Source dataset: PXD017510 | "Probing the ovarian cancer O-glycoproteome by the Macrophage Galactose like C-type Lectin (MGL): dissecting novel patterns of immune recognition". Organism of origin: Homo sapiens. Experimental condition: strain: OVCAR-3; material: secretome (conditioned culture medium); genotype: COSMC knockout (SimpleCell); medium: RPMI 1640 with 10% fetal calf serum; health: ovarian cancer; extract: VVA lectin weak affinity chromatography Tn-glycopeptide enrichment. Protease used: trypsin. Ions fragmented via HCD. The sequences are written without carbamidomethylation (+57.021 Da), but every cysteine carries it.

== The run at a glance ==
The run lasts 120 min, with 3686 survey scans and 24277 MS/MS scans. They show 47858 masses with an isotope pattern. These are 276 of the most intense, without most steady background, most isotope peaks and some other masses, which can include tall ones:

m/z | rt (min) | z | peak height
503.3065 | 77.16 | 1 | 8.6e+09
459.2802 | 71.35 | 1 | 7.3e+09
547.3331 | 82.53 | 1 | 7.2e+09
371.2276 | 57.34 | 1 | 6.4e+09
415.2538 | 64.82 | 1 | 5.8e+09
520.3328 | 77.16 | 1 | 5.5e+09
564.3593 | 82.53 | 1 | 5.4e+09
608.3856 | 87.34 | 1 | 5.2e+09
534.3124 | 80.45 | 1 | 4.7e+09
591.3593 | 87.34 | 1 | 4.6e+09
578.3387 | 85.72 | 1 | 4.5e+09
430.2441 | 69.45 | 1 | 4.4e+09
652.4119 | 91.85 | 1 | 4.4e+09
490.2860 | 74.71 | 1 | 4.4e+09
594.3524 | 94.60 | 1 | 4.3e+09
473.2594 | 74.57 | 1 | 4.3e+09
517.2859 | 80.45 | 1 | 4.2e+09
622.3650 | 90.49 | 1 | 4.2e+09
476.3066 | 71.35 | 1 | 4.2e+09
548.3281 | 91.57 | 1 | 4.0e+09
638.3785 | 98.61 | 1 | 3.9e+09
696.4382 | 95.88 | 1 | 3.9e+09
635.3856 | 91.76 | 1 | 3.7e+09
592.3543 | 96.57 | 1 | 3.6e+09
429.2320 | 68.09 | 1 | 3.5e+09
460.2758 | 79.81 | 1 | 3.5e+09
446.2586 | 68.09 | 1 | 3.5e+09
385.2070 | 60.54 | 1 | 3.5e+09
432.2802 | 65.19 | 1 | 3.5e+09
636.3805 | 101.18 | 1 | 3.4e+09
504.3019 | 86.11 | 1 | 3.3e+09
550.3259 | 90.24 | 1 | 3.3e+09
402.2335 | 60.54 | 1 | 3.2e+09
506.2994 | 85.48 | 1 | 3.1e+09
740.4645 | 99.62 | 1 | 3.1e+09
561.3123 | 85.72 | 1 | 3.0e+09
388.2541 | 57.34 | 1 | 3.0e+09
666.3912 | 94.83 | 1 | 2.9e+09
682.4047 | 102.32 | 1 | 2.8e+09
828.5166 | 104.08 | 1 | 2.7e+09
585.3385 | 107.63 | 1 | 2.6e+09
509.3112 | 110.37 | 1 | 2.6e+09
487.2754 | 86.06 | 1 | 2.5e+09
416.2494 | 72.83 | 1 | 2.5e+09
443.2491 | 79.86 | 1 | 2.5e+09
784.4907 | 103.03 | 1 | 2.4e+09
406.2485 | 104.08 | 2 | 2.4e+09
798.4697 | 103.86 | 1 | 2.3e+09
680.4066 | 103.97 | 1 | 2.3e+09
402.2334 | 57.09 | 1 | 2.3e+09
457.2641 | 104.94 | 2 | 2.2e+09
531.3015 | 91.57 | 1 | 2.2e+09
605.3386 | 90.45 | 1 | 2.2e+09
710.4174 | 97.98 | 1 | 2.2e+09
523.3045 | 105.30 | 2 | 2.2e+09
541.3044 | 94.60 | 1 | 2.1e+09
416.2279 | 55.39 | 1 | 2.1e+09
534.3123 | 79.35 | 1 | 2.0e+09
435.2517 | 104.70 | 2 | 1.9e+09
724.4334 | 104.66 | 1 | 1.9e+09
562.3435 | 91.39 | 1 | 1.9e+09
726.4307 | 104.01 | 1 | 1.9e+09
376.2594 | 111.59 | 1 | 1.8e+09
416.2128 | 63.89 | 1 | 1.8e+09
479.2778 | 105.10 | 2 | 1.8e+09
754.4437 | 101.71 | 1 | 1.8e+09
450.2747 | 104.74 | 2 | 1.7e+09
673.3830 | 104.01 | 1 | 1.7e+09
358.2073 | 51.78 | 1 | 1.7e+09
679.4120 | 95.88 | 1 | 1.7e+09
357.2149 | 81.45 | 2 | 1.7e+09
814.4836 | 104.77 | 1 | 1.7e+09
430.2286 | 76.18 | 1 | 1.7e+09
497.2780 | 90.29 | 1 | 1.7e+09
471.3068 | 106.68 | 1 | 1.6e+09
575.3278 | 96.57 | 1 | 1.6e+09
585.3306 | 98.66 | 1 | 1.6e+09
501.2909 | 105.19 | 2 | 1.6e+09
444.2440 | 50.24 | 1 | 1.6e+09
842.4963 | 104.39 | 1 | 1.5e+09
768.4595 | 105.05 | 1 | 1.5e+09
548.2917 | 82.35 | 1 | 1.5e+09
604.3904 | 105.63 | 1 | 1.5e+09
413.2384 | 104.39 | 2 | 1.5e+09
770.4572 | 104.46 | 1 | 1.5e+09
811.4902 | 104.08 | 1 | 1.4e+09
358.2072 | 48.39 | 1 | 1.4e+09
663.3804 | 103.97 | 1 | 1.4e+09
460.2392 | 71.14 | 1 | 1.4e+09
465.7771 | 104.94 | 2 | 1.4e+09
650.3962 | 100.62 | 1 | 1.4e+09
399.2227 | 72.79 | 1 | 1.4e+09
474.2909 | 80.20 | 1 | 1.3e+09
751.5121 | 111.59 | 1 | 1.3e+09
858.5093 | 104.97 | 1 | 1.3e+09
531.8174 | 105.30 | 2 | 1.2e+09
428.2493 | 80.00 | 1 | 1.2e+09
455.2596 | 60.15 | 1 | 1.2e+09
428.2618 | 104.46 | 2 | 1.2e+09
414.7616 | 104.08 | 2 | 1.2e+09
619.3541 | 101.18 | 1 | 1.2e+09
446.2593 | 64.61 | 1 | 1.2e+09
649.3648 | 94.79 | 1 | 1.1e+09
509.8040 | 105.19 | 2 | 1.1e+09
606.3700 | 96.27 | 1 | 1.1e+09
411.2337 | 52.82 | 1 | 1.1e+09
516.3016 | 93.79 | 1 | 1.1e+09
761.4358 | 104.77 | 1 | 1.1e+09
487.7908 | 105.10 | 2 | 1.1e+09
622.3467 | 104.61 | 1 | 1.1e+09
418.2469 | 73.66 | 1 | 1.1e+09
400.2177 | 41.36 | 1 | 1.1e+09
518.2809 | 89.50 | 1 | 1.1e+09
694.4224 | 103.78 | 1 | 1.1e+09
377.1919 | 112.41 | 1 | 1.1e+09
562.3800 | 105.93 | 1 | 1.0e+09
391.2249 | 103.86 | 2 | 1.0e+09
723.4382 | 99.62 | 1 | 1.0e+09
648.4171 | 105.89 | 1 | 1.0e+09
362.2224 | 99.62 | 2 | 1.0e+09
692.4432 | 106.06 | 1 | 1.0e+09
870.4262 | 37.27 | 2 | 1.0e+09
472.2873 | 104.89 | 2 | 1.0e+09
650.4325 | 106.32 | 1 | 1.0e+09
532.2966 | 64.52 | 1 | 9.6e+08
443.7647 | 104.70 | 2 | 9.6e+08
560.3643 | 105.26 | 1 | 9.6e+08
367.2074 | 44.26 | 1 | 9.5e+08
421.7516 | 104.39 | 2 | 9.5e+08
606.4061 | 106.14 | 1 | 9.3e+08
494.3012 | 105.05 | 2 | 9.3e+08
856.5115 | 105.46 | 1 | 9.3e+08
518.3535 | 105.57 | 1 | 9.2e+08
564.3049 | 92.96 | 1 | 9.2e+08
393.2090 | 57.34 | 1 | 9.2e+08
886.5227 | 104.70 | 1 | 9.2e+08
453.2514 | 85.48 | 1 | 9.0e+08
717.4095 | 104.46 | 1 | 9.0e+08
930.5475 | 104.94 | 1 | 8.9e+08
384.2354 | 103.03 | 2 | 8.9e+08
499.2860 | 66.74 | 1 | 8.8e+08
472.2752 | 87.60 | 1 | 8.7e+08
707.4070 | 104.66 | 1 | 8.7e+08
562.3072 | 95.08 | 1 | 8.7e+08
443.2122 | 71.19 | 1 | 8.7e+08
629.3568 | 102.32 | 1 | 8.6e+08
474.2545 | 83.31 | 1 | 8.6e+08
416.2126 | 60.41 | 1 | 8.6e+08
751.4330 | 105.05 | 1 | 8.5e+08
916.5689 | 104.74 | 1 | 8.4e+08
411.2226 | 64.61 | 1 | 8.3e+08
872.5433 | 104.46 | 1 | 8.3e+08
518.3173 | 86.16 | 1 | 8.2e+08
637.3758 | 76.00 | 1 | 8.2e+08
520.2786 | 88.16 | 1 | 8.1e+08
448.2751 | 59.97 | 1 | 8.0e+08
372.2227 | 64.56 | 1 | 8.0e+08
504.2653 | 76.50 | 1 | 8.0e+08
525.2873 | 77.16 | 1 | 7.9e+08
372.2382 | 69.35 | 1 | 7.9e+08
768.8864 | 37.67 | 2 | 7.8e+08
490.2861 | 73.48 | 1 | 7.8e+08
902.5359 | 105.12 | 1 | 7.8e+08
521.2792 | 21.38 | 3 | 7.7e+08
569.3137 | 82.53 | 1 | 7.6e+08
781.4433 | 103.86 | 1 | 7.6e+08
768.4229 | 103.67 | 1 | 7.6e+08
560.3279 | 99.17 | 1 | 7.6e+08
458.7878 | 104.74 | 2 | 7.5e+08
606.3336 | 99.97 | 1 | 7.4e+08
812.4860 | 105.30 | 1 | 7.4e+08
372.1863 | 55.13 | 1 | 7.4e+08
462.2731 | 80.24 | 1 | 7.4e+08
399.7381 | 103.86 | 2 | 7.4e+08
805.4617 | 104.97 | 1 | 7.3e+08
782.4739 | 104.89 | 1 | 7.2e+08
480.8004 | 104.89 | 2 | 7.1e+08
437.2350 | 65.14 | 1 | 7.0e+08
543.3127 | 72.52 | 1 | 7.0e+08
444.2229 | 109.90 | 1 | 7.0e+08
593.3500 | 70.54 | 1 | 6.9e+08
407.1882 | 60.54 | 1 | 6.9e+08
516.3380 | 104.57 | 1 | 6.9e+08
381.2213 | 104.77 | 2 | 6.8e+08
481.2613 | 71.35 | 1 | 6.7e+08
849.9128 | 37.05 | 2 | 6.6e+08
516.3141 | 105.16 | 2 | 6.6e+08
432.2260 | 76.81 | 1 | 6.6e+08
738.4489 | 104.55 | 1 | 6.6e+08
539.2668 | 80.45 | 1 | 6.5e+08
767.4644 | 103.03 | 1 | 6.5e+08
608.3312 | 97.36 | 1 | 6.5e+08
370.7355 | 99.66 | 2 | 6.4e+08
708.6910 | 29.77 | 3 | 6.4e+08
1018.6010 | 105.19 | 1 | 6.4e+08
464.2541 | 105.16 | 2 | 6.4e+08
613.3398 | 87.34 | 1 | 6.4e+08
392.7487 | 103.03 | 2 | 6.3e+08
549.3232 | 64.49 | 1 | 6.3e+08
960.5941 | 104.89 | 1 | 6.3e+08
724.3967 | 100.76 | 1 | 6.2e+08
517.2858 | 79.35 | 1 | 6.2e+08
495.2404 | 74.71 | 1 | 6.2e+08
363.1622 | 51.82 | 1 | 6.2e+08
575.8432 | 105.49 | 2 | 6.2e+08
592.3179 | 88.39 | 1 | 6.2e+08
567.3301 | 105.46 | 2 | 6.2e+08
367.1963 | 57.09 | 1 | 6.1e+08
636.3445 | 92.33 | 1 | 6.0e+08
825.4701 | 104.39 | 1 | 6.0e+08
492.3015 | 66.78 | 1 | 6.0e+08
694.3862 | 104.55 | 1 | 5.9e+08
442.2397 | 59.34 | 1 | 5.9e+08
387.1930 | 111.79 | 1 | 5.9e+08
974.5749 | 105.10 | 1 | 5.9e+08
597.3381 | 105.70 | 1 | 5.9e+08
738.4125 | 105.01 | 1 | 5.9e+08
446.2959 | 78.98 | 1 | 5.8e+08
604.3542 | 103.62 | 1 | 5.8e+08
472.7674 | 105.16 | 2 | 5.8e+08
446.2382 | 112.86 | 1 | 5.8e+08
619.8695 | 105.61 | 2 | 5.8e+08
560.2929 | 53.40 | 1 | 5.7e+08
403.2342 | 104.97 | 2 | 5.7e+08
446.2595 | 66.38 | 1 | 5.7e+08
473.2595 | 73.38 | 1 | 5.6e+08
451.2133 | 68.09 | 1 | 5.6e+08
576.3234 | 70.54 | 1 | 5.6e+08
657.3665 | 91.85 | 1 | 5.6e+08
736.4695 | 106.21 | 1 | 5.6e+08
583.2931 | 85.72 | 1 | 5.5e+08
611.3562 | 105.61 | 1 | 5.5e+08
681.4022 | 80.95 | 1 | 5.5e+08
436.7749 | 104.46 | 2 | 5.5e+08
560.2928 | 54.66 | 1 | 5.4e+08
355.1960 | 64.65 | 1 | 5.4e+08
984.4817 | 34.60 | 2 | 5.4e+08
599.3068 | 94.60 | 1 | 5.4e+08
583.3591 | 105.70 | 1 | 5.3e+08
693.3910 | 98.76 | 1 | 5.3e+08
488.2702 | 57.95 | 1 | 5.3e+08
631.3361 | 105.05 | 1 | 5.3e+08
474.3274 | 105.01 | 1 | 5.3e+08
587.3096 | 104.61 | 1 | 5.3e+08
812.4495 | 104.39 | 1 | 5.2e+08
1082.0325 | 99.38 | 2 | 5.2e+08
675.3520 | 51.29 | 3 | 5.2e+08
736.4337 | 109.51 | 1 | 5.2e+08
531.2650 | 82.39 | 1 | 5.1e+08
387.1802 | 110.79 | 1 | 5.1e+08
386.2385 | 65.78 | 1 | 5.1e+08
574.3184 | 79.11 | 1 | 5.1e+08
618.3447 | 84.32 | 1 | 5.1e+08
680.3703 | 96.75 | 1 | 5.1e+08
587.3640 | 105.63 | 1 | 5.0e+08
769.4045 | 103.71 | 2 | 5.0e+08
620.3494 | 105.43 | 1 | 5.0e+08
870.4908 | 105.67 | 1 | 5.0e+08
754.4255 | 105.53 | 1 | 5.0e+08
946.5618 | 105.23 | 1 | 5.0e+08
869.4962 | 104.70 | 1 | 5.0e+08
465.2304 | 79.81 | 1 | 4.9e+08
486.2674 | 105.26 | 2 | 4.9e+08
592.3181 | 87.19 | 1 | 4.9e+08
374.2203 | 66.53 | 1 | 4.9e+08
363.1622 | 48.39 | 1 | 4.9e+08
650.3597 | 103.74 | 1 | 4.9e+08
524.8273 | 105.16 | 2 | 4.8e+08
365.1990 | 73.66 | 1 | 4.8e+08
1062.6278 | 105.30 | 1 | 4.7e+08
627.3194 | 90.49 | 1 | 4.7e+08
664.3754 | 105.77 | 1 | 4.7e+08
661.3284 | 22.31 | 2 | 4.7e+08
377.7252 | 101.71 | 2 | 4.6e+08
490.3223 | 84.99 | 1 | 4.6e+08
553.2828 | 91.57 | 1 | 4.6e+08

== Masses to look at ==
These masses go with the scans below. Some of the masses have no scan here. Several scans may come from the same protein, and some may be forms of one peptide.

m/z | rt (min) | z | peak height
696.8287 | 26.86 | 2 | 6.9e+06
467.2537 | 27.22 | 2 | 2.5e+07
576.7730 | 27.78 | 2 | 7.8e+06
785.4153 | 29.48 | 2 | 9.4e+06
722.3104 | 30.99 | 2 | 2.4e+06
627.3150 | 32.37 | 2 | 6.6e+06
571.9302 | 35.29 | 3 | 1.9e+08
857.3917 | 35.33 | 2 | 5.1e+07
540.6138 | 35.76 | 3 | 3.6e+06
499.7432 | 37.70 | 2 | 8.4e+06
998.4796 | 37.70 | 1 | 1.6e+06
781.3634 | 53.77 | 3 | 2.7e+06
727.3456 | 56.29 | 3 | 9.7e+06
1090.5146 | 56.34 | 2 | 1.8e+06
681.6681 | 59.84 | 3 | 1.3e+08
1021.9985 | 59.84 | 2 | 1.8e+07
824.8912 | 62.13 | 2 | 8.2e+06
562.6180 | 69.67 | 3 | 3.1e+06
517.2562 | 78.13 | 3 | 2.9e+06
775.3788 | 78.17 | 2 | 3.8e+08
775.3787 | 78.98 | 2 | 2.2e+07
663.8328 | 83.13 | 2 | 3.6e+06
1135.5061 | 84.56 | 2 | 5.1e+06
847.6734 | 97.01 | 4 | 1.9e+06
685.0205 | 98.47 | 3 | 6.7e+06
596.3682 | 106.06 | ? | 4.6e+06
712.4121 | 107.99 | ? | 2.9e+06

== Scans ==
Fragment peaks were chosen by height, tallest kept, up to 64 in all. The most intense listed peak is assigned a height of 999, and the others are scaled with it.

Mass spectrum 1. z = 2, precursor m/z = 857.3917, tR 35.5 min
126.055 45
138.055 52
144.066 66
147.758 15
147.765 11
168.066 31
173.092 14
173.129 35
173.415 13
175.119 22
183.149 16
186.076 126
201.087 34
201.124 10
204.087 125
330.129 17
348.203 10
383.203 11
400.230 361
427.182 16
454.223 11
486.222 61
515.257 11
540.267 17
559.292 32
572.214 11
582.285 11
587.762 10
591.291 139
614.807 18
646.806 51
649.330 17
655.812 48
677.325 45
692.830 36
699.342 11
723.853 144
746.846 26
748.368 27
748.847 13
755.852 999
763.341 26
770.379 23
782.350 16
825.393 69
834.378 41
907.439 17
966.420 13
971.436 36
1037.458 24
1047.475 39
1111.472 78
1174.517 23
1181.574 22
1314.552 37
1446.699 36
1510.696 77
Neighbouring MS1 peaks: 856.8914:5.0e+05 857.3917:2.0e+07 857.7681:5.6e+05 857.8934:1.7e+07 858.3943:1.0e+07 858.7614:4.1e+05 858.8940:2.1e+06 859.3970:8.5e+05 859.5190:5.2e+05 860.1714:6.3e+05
Assignment: AEEPIHAT(+203.08)M(+15.99)DPQR, 90%
From: Fractalkine (CX3CL1, P78423)
Explained peaks: 400.23: y3; 825.39: parent-CH4SO^2; 677.33: b6; 1314.55: b10; 692.83: y10^2; 201.09: b2; 748.37: b7; 1037.46: y7; 1174.52: y8; 175.12: y1; 540.27: b5; 330.13: b3; 649.33: a6; 427.18: b4; 173.09: a2; 966.42: y6; 383.20: y3-NH3; 515.26: y4; 587.76: y8^2; 348.20: internal PIH

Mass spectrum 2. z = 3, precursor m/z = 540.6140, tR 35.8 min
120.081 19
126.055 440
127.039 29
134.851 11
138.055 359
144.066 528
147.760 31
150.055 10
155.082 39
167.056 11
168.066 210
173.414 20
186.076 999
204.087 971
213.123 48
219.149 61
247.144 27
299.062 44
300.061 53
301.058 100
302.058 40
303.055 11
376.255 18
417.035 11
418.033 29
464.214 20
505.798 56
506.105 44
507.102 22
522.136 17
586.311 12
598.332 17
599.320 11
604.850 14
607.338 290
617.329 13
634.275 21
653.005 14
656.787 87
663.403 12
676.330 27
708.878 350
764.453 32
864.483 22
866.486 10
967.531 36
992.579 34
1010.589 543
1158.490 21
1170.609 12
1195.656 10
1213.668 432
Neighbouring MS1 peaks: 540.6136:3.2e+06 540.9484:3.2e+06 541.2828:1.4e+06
Assignment: VFTSSIKTK plus O-linked sugar of composition HexNAc3 (+609.238 Da), site not determined, 90%
From: Mucin-16 (MUC16, Q8WXI7)
Explained peaks: 186.08: oxonium HexNAc-H2O; 204.09: oxonium HexNAc; 1010.59: Y0; 144.07: oxonium HexNAc fragment; 1213.67: Y1; 138.06: oxonium HexNAc fragment; 607.34: Y1^2; 168.07: oxonium HexNAc-2H2O; 219.15: a2; 505.80: Y0^2; 764.45: y7; 247.14: b2; 864.48: b8; 120.08: F immonium; 376.26: y3; 617.33: b6-H2O; 663.40: y6

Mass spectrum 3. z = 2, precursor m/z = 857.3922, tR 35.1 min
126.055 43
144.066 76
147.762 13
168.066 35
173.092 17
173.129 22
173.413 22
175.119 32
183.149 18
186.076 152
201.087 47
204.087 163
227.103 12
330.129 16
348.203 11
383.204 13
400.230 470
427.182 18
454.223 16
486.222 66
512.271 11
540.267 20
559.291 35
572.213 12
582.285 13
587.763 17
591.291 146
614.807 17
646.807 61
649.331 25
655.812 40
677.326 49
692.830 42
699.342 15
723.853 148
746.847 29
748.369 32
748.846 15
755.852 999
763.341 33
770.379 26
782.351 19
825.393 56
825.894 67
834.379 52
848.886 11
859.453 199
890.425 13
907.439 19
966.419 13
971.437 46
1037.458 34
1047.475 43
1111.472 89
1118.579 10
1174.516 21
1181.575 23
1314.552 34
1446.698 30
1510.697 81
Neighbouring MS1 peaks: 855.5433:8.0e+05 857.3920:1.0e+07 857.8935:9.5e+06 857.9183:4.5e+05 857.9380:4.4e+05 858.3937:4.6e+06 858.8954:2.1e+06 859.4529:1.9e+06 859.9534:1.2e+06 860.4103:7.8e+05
The same precursor as scan 1 and at about the same time. Recurring here: scan 1's b10, y1, y3, y6, y7, y8, y8^2 and y10^2.
Assignment: AEEPIHAT(+203.08)M(+15.99)DPQR, 90%
From: Fractalkine (CX3CL1, P78423)
Explained peaks: 400.23: y3; 825.89: parent-CH4SO^2 13C; 825.39: parent-CH4SO^2; 677.33: b6; 201.09: b2; 692.83: y10^2; 1314.55: b10; 1037.46: y7; 175.12: y1; 748.37: b7; 649.33: a6; 1174.52: y8; 540.27: b5; 427.18: b4; 173.09: a2; 587.76: y8^2; 330.13: b3; 383.20: y3-NH3; 966.42: y6; 512.27: a5; 848.89: parent-NH3^2; 348.20: internal PIH

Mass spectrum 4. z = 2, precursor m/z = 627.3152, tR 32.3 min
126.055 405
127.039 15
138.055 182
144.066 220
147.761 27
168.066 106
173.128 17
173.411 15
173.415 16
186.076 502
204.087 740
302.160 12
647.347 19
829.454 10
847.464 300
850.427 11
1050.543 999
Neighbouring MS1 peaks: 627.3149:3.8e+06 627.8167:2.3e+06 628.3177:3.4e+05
Assignment: none found

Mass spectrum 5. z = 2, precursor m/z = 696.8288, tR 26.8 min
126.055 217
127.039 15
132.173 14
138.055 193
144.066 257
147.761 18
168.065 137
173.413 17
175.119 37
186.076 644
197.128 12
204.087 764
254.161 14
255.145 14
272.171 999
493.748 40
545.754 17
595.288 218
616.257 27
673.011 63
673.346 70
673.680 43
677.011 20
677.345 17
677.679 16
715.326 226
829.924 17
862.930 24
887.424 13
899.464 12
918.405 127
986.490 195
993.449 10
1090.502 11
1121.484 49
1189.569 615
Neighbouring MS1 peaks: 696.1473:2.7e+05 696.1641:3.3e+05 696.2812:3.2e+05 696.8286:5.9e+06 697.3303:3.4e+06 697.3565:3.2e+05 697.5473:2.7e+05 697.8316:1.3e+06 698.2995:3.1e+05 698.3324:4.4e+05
Assignment: VPTSGTGDPR and O-linked sugar of composition HexNAc2 (+406.159 Da), position not fixed by the fragments, 90%
From: Mucin-16 (MUC16, Q8WXI7)
Explained peaks: 272.17: y2; 204.09: oxonium HexNAc; 186.08: oxonium HexNAc-H2O; 1189.57: Y1; 144.07: oxonium HexNAc fragment; 715.33: b8; 595.29: Y1^2; 986.49: Y0; 138.06: oxonium HexNAc fragment; 168.07: oxonium HexNAc-2H2O; 493.75: Y0^2; 175.12: y1; 255.15: y2-NH3; 254.16: y2-H2O; 887.42: y9; 197.13: b2

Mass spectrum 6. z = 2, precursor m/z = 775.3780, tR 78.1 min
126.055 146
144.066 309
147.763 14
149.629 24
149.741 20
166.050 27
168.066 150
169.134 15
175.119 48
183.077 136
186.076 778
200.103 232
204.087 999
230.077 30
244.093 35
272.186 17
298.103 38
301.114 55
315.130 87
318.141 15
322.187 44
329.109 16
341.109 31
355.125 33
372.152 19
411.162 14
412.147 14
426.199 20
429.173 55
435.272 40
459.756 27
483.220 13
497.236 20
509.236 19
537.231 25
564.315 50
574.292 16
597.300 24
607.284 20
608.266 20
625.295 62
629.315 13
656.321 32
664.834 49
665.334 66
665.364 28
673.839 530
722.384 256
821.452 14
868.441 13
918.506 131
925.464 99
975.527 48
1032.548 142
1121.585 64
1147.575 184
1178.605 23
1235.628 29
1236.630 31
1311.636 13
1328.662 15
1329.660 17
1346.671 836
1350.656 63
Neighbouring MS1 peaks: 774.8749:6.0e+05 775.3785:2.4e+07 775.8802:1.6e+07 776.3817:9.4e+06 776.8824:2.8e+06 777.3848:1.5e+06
Assignment: AQDGGPVGT(+203.08)ELFR, 85%; anything else, 15%
From: Fractalkine (CX3CL1, P78423)
Explained peaks: 200.10: b2; 183.08: b2-NH3; 925.46: y6; 315.13: b3; 1121.59: y8; 1350.66: y11; 625.30: b7; 429.17: b5; 564.32: y4; 175.12: y1; 322.19: y2; 435.27: y3; 298.10: b3-NH3; 355.13: b4-NH3; 1236.63: y10 13C; 1235.63: y10; 597.30: a7; 1178.61: y9; 607.28: b7-H2O; 608.27: b7-NH3; 372.15: b4; 411.16: b5-H2O; 412.15: b5-NH3; 868.44: y5

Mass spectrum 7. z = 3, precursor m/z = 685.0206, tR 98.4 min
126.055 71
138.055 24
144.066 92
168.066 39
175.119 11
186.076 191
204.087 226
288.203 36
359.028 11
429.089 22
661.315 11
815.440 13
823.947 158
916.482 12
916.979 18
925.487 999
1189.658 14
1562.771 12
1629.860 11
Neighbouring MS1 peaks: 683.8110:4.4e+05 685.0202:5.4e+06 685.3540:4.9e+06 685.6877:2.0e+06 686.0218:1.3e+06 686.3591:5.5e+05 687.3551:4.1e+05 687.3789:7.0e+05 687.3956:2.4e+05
Assignment: ART(+203.08)EPNSFLT(+203.08)IELR, 20%; ART(+203.08)EPNS(+203.08)FLTIELR, 10%; ART(+203.08)EPN(+203.08)SFLTIELR, 5%; anything else, 65%
From: Mucin-16 (MUC16, Q8WXI7), if the peptide is right
Explained peaks (top candidate): 288.20: y2; 661.32: b4; 175.12: y1

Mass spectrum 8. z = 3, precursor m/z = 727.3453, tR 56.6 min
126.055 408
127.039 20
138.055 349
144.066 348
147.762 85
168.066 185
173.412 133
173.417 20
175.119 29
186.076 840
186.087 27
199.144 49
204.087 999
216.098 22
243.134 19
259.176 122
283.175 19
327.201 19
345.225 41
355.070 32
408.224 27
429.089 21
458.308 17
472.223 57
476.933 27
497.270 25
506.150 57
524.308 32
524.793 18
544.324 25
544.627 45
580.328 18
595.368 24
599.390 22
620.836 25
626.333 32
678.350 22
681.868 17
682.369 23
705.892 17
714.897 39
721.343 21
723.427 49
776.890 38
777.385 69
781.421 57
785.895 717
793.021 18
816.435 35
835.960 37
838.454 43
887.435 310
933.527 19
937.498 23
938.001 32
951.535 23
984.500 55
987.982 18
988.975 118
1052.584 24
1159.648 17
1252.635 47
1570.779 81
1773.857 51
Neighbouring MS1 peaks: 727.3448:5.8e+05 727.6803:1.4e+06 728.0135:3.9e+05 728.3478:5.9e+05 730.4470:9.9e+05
Assignment: NTDSTTLDQHLGIR with O-linked sugar of composition HexNAc3 (+609.238 Da) (unlocalised), 90%
From: Mucin-16 (MUC16, Q8WXI7)
Explained peaks: 204.09: oxonium HexNAc; 186.08: oxonium HexNAc-H2O; 785.90: Y0^2; 138.06: oxonium HexNAc fragment; 144.07: oxonium HexNAc fragment; 887.44: Y1^2; 168.07: oxonium HexNAc-2H2O; 1570.78: Y0; 1773.86: Y1; 723.43: y6; 838.45: y7; 345.23: y3; 175.12: y1; 620.84: y11^2; 1052.58: y9; 595.37: y5; 951.54: y8; 216.10: b2; 678.35: y12^2; 933.53: y8-H2O; 458.31: y4

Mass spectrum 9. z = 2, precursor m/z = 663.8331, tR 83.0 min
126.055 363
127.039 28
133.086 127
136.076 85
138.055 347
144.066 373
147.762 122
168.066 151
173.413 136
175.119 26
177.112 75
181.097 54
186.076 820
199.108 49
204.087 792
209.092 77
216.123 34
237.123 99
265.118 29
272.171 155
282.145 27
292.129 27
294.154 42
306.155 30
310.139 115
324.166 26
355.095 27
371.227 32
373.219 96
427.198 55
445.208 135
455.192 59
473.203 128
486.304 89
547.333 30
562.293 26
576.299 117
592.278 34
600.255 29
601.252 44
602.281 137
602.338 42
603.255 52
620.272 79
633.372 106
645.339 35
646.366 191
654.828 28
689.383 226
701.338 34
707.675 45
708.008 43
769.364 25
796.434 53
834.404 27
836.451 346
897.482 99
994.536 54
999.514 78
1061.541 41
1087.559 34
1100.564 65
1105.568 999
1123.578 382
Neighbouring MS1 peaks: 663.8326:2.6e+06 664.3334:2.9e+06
Assignment: EPTYFLTPR plus O-linked sugar of composition HexNAc1 (+203.079 Da), site not determined, 90%
From: Mucin-16 (MUC16, Q8WXI7)
Explained peaks: 186.08: oxonium HexNAc-H2O; 204.09: oxonium HexNAc; 1123.58: Y0; 144.07: oxonium HexNAc fragment; 138.06: oxonium HexNAc fragment; 272.17: y2; 168.07: oxonium HexNAc-2H2O; 473.20: b4-H2O; 310.14: b3-H2O; 633.37: y5; 237.12: internal TY-CO; 897.48: y7; 373.22: y3; 486.30: y4; 136.08: Y immonium; 620.27: b5-H2O; 209.09: b2-H2O; 994.54: y8; 796.43: y6; 199.11: a2; 265.12: internal TY; 834.40: b7-H2O; 562.29: Y0^2; 175.12: y1

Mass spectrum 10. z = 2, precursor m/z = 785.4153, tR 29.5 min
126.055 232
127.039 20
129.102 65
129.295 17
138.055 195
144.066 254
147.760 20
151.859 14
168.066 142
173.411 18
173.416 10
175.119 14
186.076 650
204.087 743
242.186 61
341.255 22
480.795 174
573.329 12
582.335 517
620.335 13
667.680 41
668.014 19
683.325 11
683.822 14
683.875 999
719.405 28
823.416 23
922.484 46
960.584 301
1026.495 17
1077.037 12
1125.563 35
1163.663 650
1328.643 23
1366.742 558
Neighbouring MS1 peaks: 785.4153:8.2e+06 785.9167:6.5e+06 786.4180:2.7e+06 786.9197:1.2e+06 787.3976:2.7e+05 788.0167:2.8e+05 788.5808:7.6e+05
Assignment: no peptide assigned

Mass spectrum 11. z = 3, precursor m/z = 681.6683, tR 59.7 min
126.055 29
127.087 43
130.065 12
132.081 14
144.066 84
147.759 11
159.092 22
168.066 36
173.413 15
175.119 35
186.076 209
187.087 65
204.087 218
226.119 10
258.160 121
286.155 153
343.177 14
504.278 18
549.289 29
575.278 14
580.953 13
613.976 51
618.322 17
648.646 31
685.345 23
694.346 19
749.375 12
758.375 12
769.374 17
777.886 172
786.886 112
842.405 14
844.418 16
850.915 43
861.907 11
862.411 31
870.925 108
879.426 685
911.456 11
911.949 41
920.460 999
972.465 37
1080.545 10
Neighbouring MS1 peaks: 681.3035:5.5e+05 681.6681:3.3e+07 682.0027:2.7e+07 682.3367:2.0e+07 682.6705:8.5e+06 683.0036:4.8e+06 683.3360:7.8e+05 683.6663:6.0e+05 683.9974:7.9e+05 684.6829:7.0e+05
Assignment: VWGQGQS(+203.08)PRPENSLER, 90%
From: Fractalkine (CX3CL1, P78423)
Explained peaks: 879.43: y14^2; 777.89: y12-H2O^2; 286.16: b2; 258.16: a2; 786.89: y12^2; 850.92: y13^2; 972.47: y15^2; 175.12: y1; 648.65: y15^3; 549.29: y9^2; 685.35: y10-H2O^2; 159.09: W immonium; 694.35: y10^2; 504.28: y4; 618.32: y5; 844.42: y7; 343.18: b3; 842.41: y13-NH3^2; 749.38: y11-H2O^2; 758.38: y11^2; 861.91: b14-NH3^2; 1080.55: y9-NH3

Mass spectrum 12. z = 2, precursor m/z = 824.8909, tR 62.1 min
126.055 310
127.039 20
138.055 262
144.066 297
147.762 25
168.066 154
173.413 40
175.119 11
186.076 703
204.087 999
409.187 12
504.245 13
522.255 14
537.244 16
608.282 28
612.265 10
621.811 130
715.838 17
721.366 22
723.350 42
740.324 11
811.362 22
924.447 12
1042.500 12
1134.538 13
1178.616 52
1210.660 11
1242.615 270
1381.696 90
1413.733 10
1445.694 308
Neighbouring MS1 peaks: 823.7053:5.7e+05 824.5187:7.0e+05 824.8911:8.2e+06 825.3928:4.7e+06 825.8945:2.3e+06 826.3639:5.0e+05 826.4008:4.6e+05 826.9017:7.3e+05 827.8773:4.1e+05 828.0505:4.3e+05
Assignment: ISSSFLAQSM(+15.99)R, carrying O-linked sugar of composition HexNAc2 (+406.159 Da) at an undetermined site, 90%
From: Mucin-16 (MUC16, Q8WXI7)
Explained peaks: 204.09: oxonium HexNAc; 186.08: oxonium HexNAc-H2O; 1445.69: Y1; 144.07: oxonium HexNAc fragment; 1242.62: Y0; 138.06: oxonium HexNAc fragment; 168.07: oxonium HexNAc-2H2O; 621.81: Y0^2; 723.35: Y1^2; 608.28: y5; 721.37: y6; 537.24: y4; 522.26: b5; 504.25: b5-H2O; 1042.50: y9; 409.19: y3; 175.12: y1

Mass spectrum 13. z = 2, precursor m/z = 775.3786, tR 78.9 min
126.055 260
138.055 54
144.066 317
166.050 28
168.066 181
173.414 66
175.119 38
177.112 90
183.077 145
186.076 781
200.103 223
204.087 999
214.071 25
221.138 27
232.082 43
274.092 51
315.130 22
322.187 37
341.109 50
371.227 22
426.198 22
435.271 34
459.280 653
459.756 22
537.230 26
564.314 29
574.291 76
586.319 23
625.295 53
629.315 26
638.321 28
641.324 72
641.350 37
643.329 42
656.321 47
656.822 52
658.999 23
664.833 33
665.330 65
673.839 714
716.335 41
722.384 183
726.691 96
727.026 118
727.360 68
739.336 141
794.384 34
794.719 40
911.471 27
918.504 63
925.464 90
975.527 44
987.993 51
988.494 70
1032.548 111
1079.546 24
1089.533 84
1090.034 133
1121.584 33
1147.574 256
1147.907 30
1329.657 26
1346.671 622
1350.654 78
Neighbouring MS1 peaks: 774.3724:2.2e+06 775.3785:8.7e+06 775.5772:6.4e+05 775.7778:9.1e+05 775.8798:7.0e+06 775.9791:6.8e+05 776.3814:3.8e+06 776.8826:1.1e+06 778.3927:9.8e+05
Assignment: none found

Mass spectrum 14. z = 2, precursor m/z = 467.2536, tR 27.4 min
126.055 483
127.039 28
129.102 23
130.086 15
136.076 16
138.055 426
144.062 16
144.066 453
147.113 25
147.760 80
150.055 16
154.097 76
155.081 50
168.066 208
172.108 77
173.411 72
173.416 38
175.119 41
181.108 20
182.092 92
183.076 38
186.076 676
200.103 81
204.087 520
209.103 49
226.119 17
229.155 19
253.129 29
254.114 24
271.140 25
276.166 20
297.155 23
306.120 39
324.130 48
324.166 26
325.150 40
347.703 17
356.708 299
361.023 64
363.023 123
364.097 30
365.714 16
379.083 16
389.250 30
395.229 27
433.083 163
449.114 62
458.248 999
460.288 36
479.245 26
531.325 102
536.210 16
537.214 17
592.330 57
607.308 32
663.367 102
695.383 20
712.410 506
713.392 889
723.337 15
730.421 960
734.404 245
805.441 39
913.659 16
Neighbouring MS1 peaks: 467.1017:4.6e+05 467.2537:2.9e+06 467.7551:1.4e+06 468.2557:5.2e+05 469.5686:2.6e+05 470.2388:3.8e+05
Assignment: QAAALT(+203.08)R, 90%
From: Fractalkine (CX3CL1, P78423)
Explained peaks: 730.42: Y0; 186.08: oxonium HexNAc-H2O; 204.09: oxonium HexNAc; 144.07: oxonium HexNAc fragment; 138.06: oxonium HexNAc fragment; 168.07: oxonium HexNAc-2H2O; 531.33: y5; 182.09: b2-H2O; 200.10: b2; 172.11: a2; 175.12: y1; 325.15: b4-NH3; 183.08: b2-NH3; 460.29: y4; 389.25: y3; 253.13: b3-H2O; 324.17: b4-H2O; 271.14: b3; 254.11: b3-NH3; 276.17: y2; 365.71: Y0^2

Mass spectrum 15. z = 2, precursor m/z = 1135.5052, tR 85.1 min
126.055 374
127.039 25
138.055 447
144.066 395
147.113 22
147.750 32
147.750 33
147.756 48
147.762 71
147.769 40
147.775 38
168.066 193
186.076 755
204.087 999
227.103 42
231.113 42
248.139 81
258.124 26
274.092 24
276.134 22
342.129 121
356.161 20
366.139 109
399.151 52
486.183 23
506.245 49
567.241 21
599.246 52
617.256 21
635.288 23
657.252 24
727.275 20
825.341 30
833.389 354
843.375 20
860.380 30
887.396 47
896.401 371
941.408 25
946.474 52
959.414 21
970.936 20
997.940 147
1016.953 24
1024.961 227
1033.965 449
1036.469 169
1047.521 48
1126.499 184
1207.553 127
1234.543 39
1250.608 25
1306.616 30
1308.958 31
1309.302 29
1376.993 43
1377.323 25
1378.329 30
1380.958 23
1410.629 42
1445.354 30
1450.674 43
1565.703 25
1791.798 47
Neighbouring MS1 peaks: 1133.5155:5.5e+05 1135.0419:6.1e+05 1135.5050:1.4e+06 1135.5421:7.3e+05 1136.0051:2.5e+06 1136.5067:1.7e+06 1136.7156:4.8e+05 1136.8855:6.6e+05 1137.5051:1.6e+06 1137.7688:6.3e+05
Assignment: QFPEDGS(+203.08)VCTLPTEETEK, 35%; anything else, 65%
From: Spondin-1 (SPON1, Q9HCB6), if the peptide is right
Explained peaks: 833.39: y7; 1126.50: parent-H2O^2; 997.94: y16^2; 1207.55: y10; 248.14: a2; 599.25: b5-H2O; 946.47: y8; 506.25: y4; 1047.52: y9; 1306.62: y11; 258.12: b2-H2O; 657.25: b6-NH3; 635.29: y5; 276.13: b2; 147.11: y1; 617.26: b5; 356.16: b3-NH3

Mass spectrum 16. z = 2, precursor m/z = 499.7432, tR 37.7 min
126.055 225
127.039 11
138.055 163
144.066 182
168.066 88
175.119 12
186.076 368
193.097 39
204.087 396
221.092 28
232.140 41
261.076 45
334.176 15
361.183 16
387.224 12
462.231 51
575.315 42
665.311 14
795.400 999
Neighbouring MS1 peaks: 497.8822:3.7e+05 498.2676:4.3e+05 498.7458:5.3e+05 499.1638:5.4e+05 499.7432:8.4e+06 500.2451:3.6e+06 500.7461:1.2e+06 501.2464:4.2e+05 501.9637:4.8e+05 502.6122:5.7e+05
Assignment: GYIT(+203.08)EGR, 90%
From: Mucin-16 (MUC16, Q8WXI7)
Explained peaks: 795.40: Y0; 204.09: oxonium HexNAc; 186.08: oxonium HexNAc-H2O; 144.07: oxonium HexNAc fragment; 138.06: oxonium HexNAc fragment; 168.07: oxonium HexNAc-2H2O; 462.23: y4; 575.32: y5; 232.14: y2; 193.10: a2; 221.09: b2; 361.18: y3; 334.18: b3; 175.12: y1

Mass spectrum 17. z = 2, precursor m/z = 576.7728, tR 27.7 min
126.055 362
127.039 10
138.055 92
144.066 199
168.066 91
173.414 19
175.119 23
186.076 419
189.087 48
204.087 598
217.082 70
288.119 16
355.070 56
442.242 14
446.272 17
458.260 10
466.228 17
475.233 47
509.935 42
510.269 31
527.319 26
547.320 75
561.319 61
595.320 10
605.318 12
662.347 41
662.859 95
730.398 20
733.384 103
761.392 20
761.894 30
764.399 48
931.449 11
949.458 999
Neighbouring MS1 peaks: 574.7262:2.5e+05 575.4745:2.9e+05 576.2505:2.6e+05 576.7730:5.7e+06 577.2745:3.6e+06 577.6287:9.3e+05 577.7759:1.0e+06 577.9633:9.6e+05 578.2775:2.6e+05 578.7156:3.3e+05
Assignment: SEADTSAIR plus O-linked sugar of composition HexNAc1 (+203.079 Da), site not determined, 90%
From: Mucin-16 (MUC16, Q8WXI7)
Explained peaks: 949.46: Y0; 204.09: oxonium HexNAc; 186.08: oxonium HexNAc-H2O; 144.07: oxonium HexNAc fragment; 733.38: y7; 138.06: oxonium HexNAc fragment; 168.07: oxonium HexNAc-2H2O; 547.32: y5; 217.08: b2; 189.09: a2; 475.23: Y0^2; 662.35: y6; 175.12: y1; 446.27: y4; 288.12: b3

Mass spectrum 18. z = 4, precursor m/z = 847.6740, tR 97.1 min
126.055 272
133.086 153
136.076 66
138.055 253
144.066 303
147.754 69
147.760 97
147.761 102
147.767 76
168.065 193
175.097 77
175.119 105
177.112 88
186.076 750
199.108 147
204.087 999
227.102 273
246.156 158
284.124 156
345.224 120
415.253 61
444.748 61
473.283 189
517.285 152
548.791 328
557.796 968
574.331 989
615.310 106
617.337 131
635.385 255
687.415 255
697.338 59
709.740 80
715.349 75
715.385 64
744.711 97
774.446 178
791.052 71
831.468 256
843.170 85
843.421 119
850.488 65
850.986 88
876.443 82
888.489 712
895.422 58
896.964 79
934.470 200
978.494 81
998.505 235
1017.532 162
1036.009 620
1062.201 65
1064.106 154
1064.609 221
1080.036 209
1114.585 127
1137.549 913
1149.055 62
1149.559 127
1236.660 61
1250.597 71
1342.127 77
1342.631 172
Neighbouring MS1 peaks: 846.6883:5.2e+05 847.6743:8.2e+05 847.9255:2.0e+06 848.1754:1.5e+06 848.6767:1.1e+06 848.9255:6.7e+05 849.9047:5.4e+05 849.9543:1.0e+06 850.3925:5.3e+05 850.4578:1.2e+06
Assignment: IRPLT(+203.08)SLDHPQS(+203.08)PFYDPEGGSITQVAR, 45%; IRPLTS(+203.08)LDHPQS(+203.08)PFYDPEGGSITQVAR, 30%; IRPLT(+203.08)S(+203.08)LDHPQSPFYDPEGGSITQVAR, 5%; anything else, 20%
From: Spondin-1 (SPON1, Q9HCB6)
Explained peaks (top candidate): 574.33: y5; 557.80: y11^2; 1137.55: b16^2; 888.49: y9; 548.79: y11-H2O^2; 227.10: internal PE; 831.47: y8; 687.42: y6; 998.51: b14^2; 1080.04: b15^2; 473.28: y4; 774.45: y7; 1342.63: b21-NH3^2; 1017.53: y10; 246.16: y2; 284.12: internal PEG; 199.11: internal PE-CO; 1114.59: y11; 345.22: y3; 843.42: parent-NH3^4; 615.31: y12^2; 175.12: y1; 843.17: parent-H2O^4; 876.44: b12^2; 1342.13: b21-H2O^2; 1250.60: b18^2; 791.05: b17^3; 136.08: Y immonium; 715.39: internal PLT(+203.08)SL; 1236.66: b9; 444.75: y9^2

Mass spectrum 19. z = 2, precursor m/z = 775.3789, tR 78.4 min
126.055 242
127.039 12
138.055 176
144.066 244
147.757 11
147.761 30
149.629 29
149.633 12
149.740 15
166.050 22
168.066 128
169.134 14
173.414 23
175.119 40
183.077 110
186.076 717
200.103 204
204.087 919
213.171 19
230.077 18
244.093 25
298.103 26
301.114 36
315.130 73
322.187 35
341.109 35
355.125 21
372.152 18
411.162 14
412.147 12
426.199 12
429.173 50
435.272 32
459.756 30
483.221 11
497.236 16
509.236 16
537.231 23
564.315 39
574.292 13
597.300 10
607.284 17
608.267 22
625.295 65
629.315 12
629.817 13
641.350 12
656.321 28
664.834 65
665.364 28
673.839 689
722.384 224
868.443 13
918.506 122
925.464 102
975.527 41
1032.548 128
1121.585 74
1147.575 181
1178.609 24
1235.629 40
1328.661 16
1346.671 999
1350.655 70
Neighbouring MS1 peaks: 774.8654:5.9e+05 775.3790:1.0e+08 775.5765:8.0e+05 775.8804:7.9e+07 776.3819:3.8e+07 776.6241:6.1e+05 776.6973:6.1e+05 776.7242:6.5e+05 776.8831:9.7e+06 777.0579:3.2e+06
Assignment: AQDGGPVGT(+203.08)ELFR, 90%
From: Fractalkine (CX3CL1, P78423)
Explained peaks: 1346.67: Y0; 204.09: oxonium HexNAc; 186.08: oxonium HexNAc-H2O; 673.84: Y0^2; 144.07: oxonium HexNAc fragment; 722.38: y6; 200.10: b2; 1147.58: y11; 138.06: oxonium HexNAc fragment; 1032.55: y10; 168.07: oxonium HexNAc-2H2O; 918.51: y8; 183.08: b2-NH3; 315.13: b3; 625.30: b7; 429.17: b5; 975.53: y9; 175.12: y1; 564.32: y4; 301.11: internal QDG; 322.19: y2; 435.27: y3; 459.76: y8^2; 665.36: y5; 298.10: b3-NH3; 244.09: internal QD; 608.27: b7-NH3; 355.13: b4-NH3; 230.08: internal DGG; 372.15: b4; 607.28: b7-H2O; 411.16: b5-H2O; 629.82: y12-H2O^2 13C; 574.29: y11^2; 412.15: b5-NH3; 629.32: y12-H2O^2; 597.30: a7

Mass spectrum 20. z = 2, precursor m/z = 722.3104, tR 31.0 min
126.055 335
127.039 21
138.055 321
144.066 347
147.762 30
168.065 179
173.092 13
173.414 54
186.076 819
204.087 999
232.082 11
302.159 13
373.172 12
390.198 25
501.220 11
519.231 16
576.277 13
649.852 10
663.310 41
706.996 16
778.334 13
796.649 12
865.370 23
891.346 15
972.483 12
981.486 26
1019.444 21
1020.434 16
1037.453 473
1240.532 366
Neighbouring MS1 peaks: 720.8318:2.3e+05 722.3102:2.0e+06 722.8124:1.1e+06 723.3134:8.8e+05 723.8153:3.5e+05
Assignment: ATSDSWNEK and O-linked sugar of composition HexNAc2 (+406.159 Da), position not fixed by the fragments, 90%
From: Mucin-16 (MUC16, Q8WXI7)
Explained peaks: 204.09: oxonium HexNAc; 186.08: oxonium HexNAc-H2O; 1037.45: Y0; 1240.53: Y1; 144.07: oxonium HexNAc fragment; 138.06: oxonium HexNAc fragment; 168.07: oxonium HexNAc-2H2O; 663.31: y5; 390.20: y3; 865.37: y7; 519.23: Y0^2; 891.35: b8; 173.09: b2; 778.33: y6; 576.28: y4; 373.17: y3-NH3

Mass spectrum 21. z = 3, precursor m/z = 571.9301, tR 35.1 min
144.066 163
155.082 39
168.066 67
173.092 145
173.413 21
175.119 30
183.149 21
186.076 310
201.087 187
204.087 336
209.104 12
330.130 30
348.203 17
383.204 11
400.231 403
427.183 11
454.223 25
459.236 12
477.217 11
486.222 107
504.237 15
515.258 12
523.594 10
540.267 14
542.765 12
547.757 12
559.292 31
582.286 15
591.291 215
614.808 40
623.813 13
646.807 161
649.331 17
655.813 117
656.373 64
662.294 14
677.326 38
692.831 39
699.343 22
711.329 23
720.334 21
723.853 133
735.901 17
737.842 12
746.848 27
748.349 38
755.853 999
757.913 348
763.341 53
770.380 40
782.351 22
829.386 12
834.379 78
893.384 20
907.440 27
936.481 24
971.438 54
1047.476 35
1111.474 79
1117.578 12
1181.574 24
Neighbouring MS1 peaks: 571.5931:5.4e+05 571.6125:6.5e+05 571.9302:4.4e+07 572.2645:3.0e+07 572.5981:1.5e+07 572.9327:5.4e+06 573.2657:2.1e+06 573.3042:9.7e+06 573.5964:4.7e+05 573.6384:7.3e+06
The same neutral mass and time as scan 1, whose b2, b3, b4, b5, b6, y3, y4 and y10^2 are here too. So it is probably the same peptide, though this scan can't settle it alone.
Assignment: not identified

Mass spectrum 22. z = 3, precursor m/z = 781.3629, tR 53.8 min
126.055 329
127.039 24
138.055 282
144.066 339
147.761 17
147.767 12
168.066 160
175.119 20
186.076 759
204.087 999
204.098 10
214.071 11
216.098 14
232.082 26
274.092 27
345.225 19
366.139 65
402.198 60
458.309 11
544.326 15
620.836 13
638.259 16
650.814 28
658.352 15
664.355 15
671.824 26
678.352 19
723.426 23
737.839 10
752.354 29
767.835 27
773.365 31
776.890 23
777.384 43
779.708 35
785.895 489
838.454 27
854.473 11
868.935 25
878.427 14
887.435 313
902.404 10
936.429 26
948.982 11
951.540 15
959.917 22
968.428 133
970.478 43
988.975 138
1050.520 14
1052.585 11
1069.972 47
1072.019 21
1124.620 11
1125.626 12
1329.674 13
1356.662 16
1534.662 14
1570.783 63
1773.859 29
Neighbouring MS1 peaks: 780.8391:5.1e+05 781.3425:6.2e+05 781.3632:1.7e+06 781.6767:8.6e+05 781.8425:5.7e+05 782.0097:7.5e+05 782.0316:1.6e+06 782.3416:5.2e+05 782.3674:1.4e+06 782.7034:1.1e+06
Assignment: NTDSTTLDQHLGIR + O-linked sugar of composition HexNAc3Hex1 (+771.291 Da) (site open), 90%
From: Mucin-16 (MUC16, Q8WXI7)
Explained peaks: 204.09: oxonium HexNAc; 186.08: oxonium HexNAc-H2O; 785.90: Y0^2; 144.07: oxonium HexNAc fragment; 887.44: Y1^2; 138.06: oxonium HexNAc fragment; 168.07: oxonium HexNAc-2H2O; 366.14: oxonium HexHexNAc; 1570.78: Y0; 1773.86: Y1; 838.45: y7; 723.43: y6; 175.12: y1; 678.35: y12^2; 345.23: y3; 951.54: y8; 216.10: b2; 620.84: y11^2; 458.31: y4; 1052.59: y9

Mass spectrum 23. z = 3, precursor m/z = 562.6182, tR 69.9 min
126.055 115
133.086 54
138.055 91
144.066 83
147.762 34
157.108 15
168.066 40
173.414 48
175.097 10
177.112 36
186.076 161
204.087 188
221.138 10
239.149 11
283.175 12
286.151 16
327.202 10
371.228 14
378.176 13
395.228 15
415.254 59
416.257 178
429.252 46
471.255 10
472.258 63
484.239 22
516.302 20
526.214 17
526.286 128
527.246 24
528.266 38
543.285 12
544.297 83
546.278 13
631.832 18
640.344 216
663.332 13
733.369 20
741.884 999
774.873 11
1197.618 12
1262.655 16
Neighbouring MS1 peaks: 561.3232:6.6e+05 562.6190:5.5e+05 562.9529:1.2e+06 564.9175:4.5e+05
Assignment: none found

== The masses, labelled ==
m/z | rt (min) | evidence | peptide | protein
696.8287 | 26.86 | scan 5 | VPTSGTGDPR with O-linked sugar of composition HexNAc2 (+406.159 Da); the site is not settled | MUC16
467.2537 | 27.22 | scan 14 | QAAALT(+203.08)R | CX3CL1
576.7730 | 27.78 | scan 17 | SEADTSAIR + O-linked sugar of composition HexNAc1 (+203.079 Da) (site open) | MUC16
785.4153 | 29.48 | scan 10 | unknown | -
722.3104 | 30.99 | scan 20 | ATSDSWNEK with O-linked sugar of composition HexNAc2 (+406.159 Da) (unlocalised) | MUC16
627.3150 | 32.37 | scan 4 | unknown | -
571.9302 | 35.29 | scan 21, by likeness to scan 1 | AEEPIHAT(+203.08)M(+15.99)DPQR | CX3CL1
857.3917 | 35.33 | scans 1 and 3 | AEEPIHAT(+203.08)M(+15.99)DPQR | CX3CL1
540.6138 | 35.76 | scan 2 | VFTSSIKTK plus O-linked sugar of composition HexNAc3 (+609.238 Da), site not determined | MUC16
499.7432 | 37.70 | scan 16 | GYIT(+203.08)EGR | MUC16
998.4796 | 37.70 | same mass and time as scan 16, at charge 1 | GYIT(+203.08)EGR | MUC16
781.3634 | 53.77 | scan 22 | NTDSTTLDQHLGIR plus O-linked sugar of composition HexNAc3Hex1 (+771.291 Da), site not determined | MUC16
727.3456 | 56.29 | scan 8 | NTDSTTLDQHLGIR with O-linked sugar of composition HexNAc3 (+609.238 Da) (unlocalised) | MUC16
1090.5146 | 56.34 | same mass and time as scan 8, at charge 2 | NTDSTTLDQHLGIR with O-linked sugar of composition HexNAc3 (+609.238 Da) (unlocalised) | MUC16
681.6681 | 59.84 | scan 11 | VWGQGQS(+203.08)PRPENSLER | CX3CL1
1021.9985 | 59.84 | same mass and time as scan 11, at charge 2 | VWGQGQS(+203.08)PRPENSLER | CX3CL1
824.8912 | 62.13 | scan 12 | ISSSFLAQSM(+15.99)R plus O-linked sugar of composition HexNAc2 (+406.159 Da), site not determined | MUC16
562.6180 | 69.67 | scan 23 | unknown | -
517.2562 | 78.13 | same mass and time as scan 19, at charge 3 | AQDGGPVGT(+203.08)ELFR | CX3CL1
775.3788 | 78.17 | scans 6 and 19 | AQDGGPVGT(+203.08)ELFR | CX3CL1
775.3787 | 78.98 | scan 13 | unknown | -
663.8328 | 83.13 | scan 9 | EPTYFLTPR plus O-linked sugar of composition HexNAc1 (+203.079 Da), site not determined | MUC16
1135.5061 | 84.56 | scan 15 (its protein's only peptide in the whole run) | QFPEDGS(+203.08)VCTLPTEETEK (only a guess) | SPON1, if the peptide is right (rests on one peptide)
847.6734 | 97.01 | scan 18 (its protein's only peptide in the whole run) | IRPLT(+203.08)SLDHPQS(+203.08)PFYDPEGGSITQVAR (site uncertain) | SPON1 (rests on one peptide)
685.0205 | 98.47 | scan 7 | ART(+203.08)EPNSFLT(+203.08)IELR (only a guess) | MUC16, if the peptide is right
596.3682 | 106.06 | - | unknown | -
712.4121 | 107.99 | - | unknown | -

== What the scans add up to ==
- Scans 1, 3, 6, 11, 14 and 19: 4 peptides of Fractalkine (CX3CL1, P78423). These scans cover residues 92-98, 175-187, 247-262 and 311-323 of its 397 residues.
- Scans 2, 5, 8, 9, 12, 16, 17, 20 and 22: 8 peptides of Mucin-16 (MUC16, Q8WXI7). These scans cover residues 1045-1051, 1502-1524, 2977-2986, 3864-3872, 4057-4067, 5183-5191 and 5255-5263 of its 14507 residues. Scan 7 may belong here too.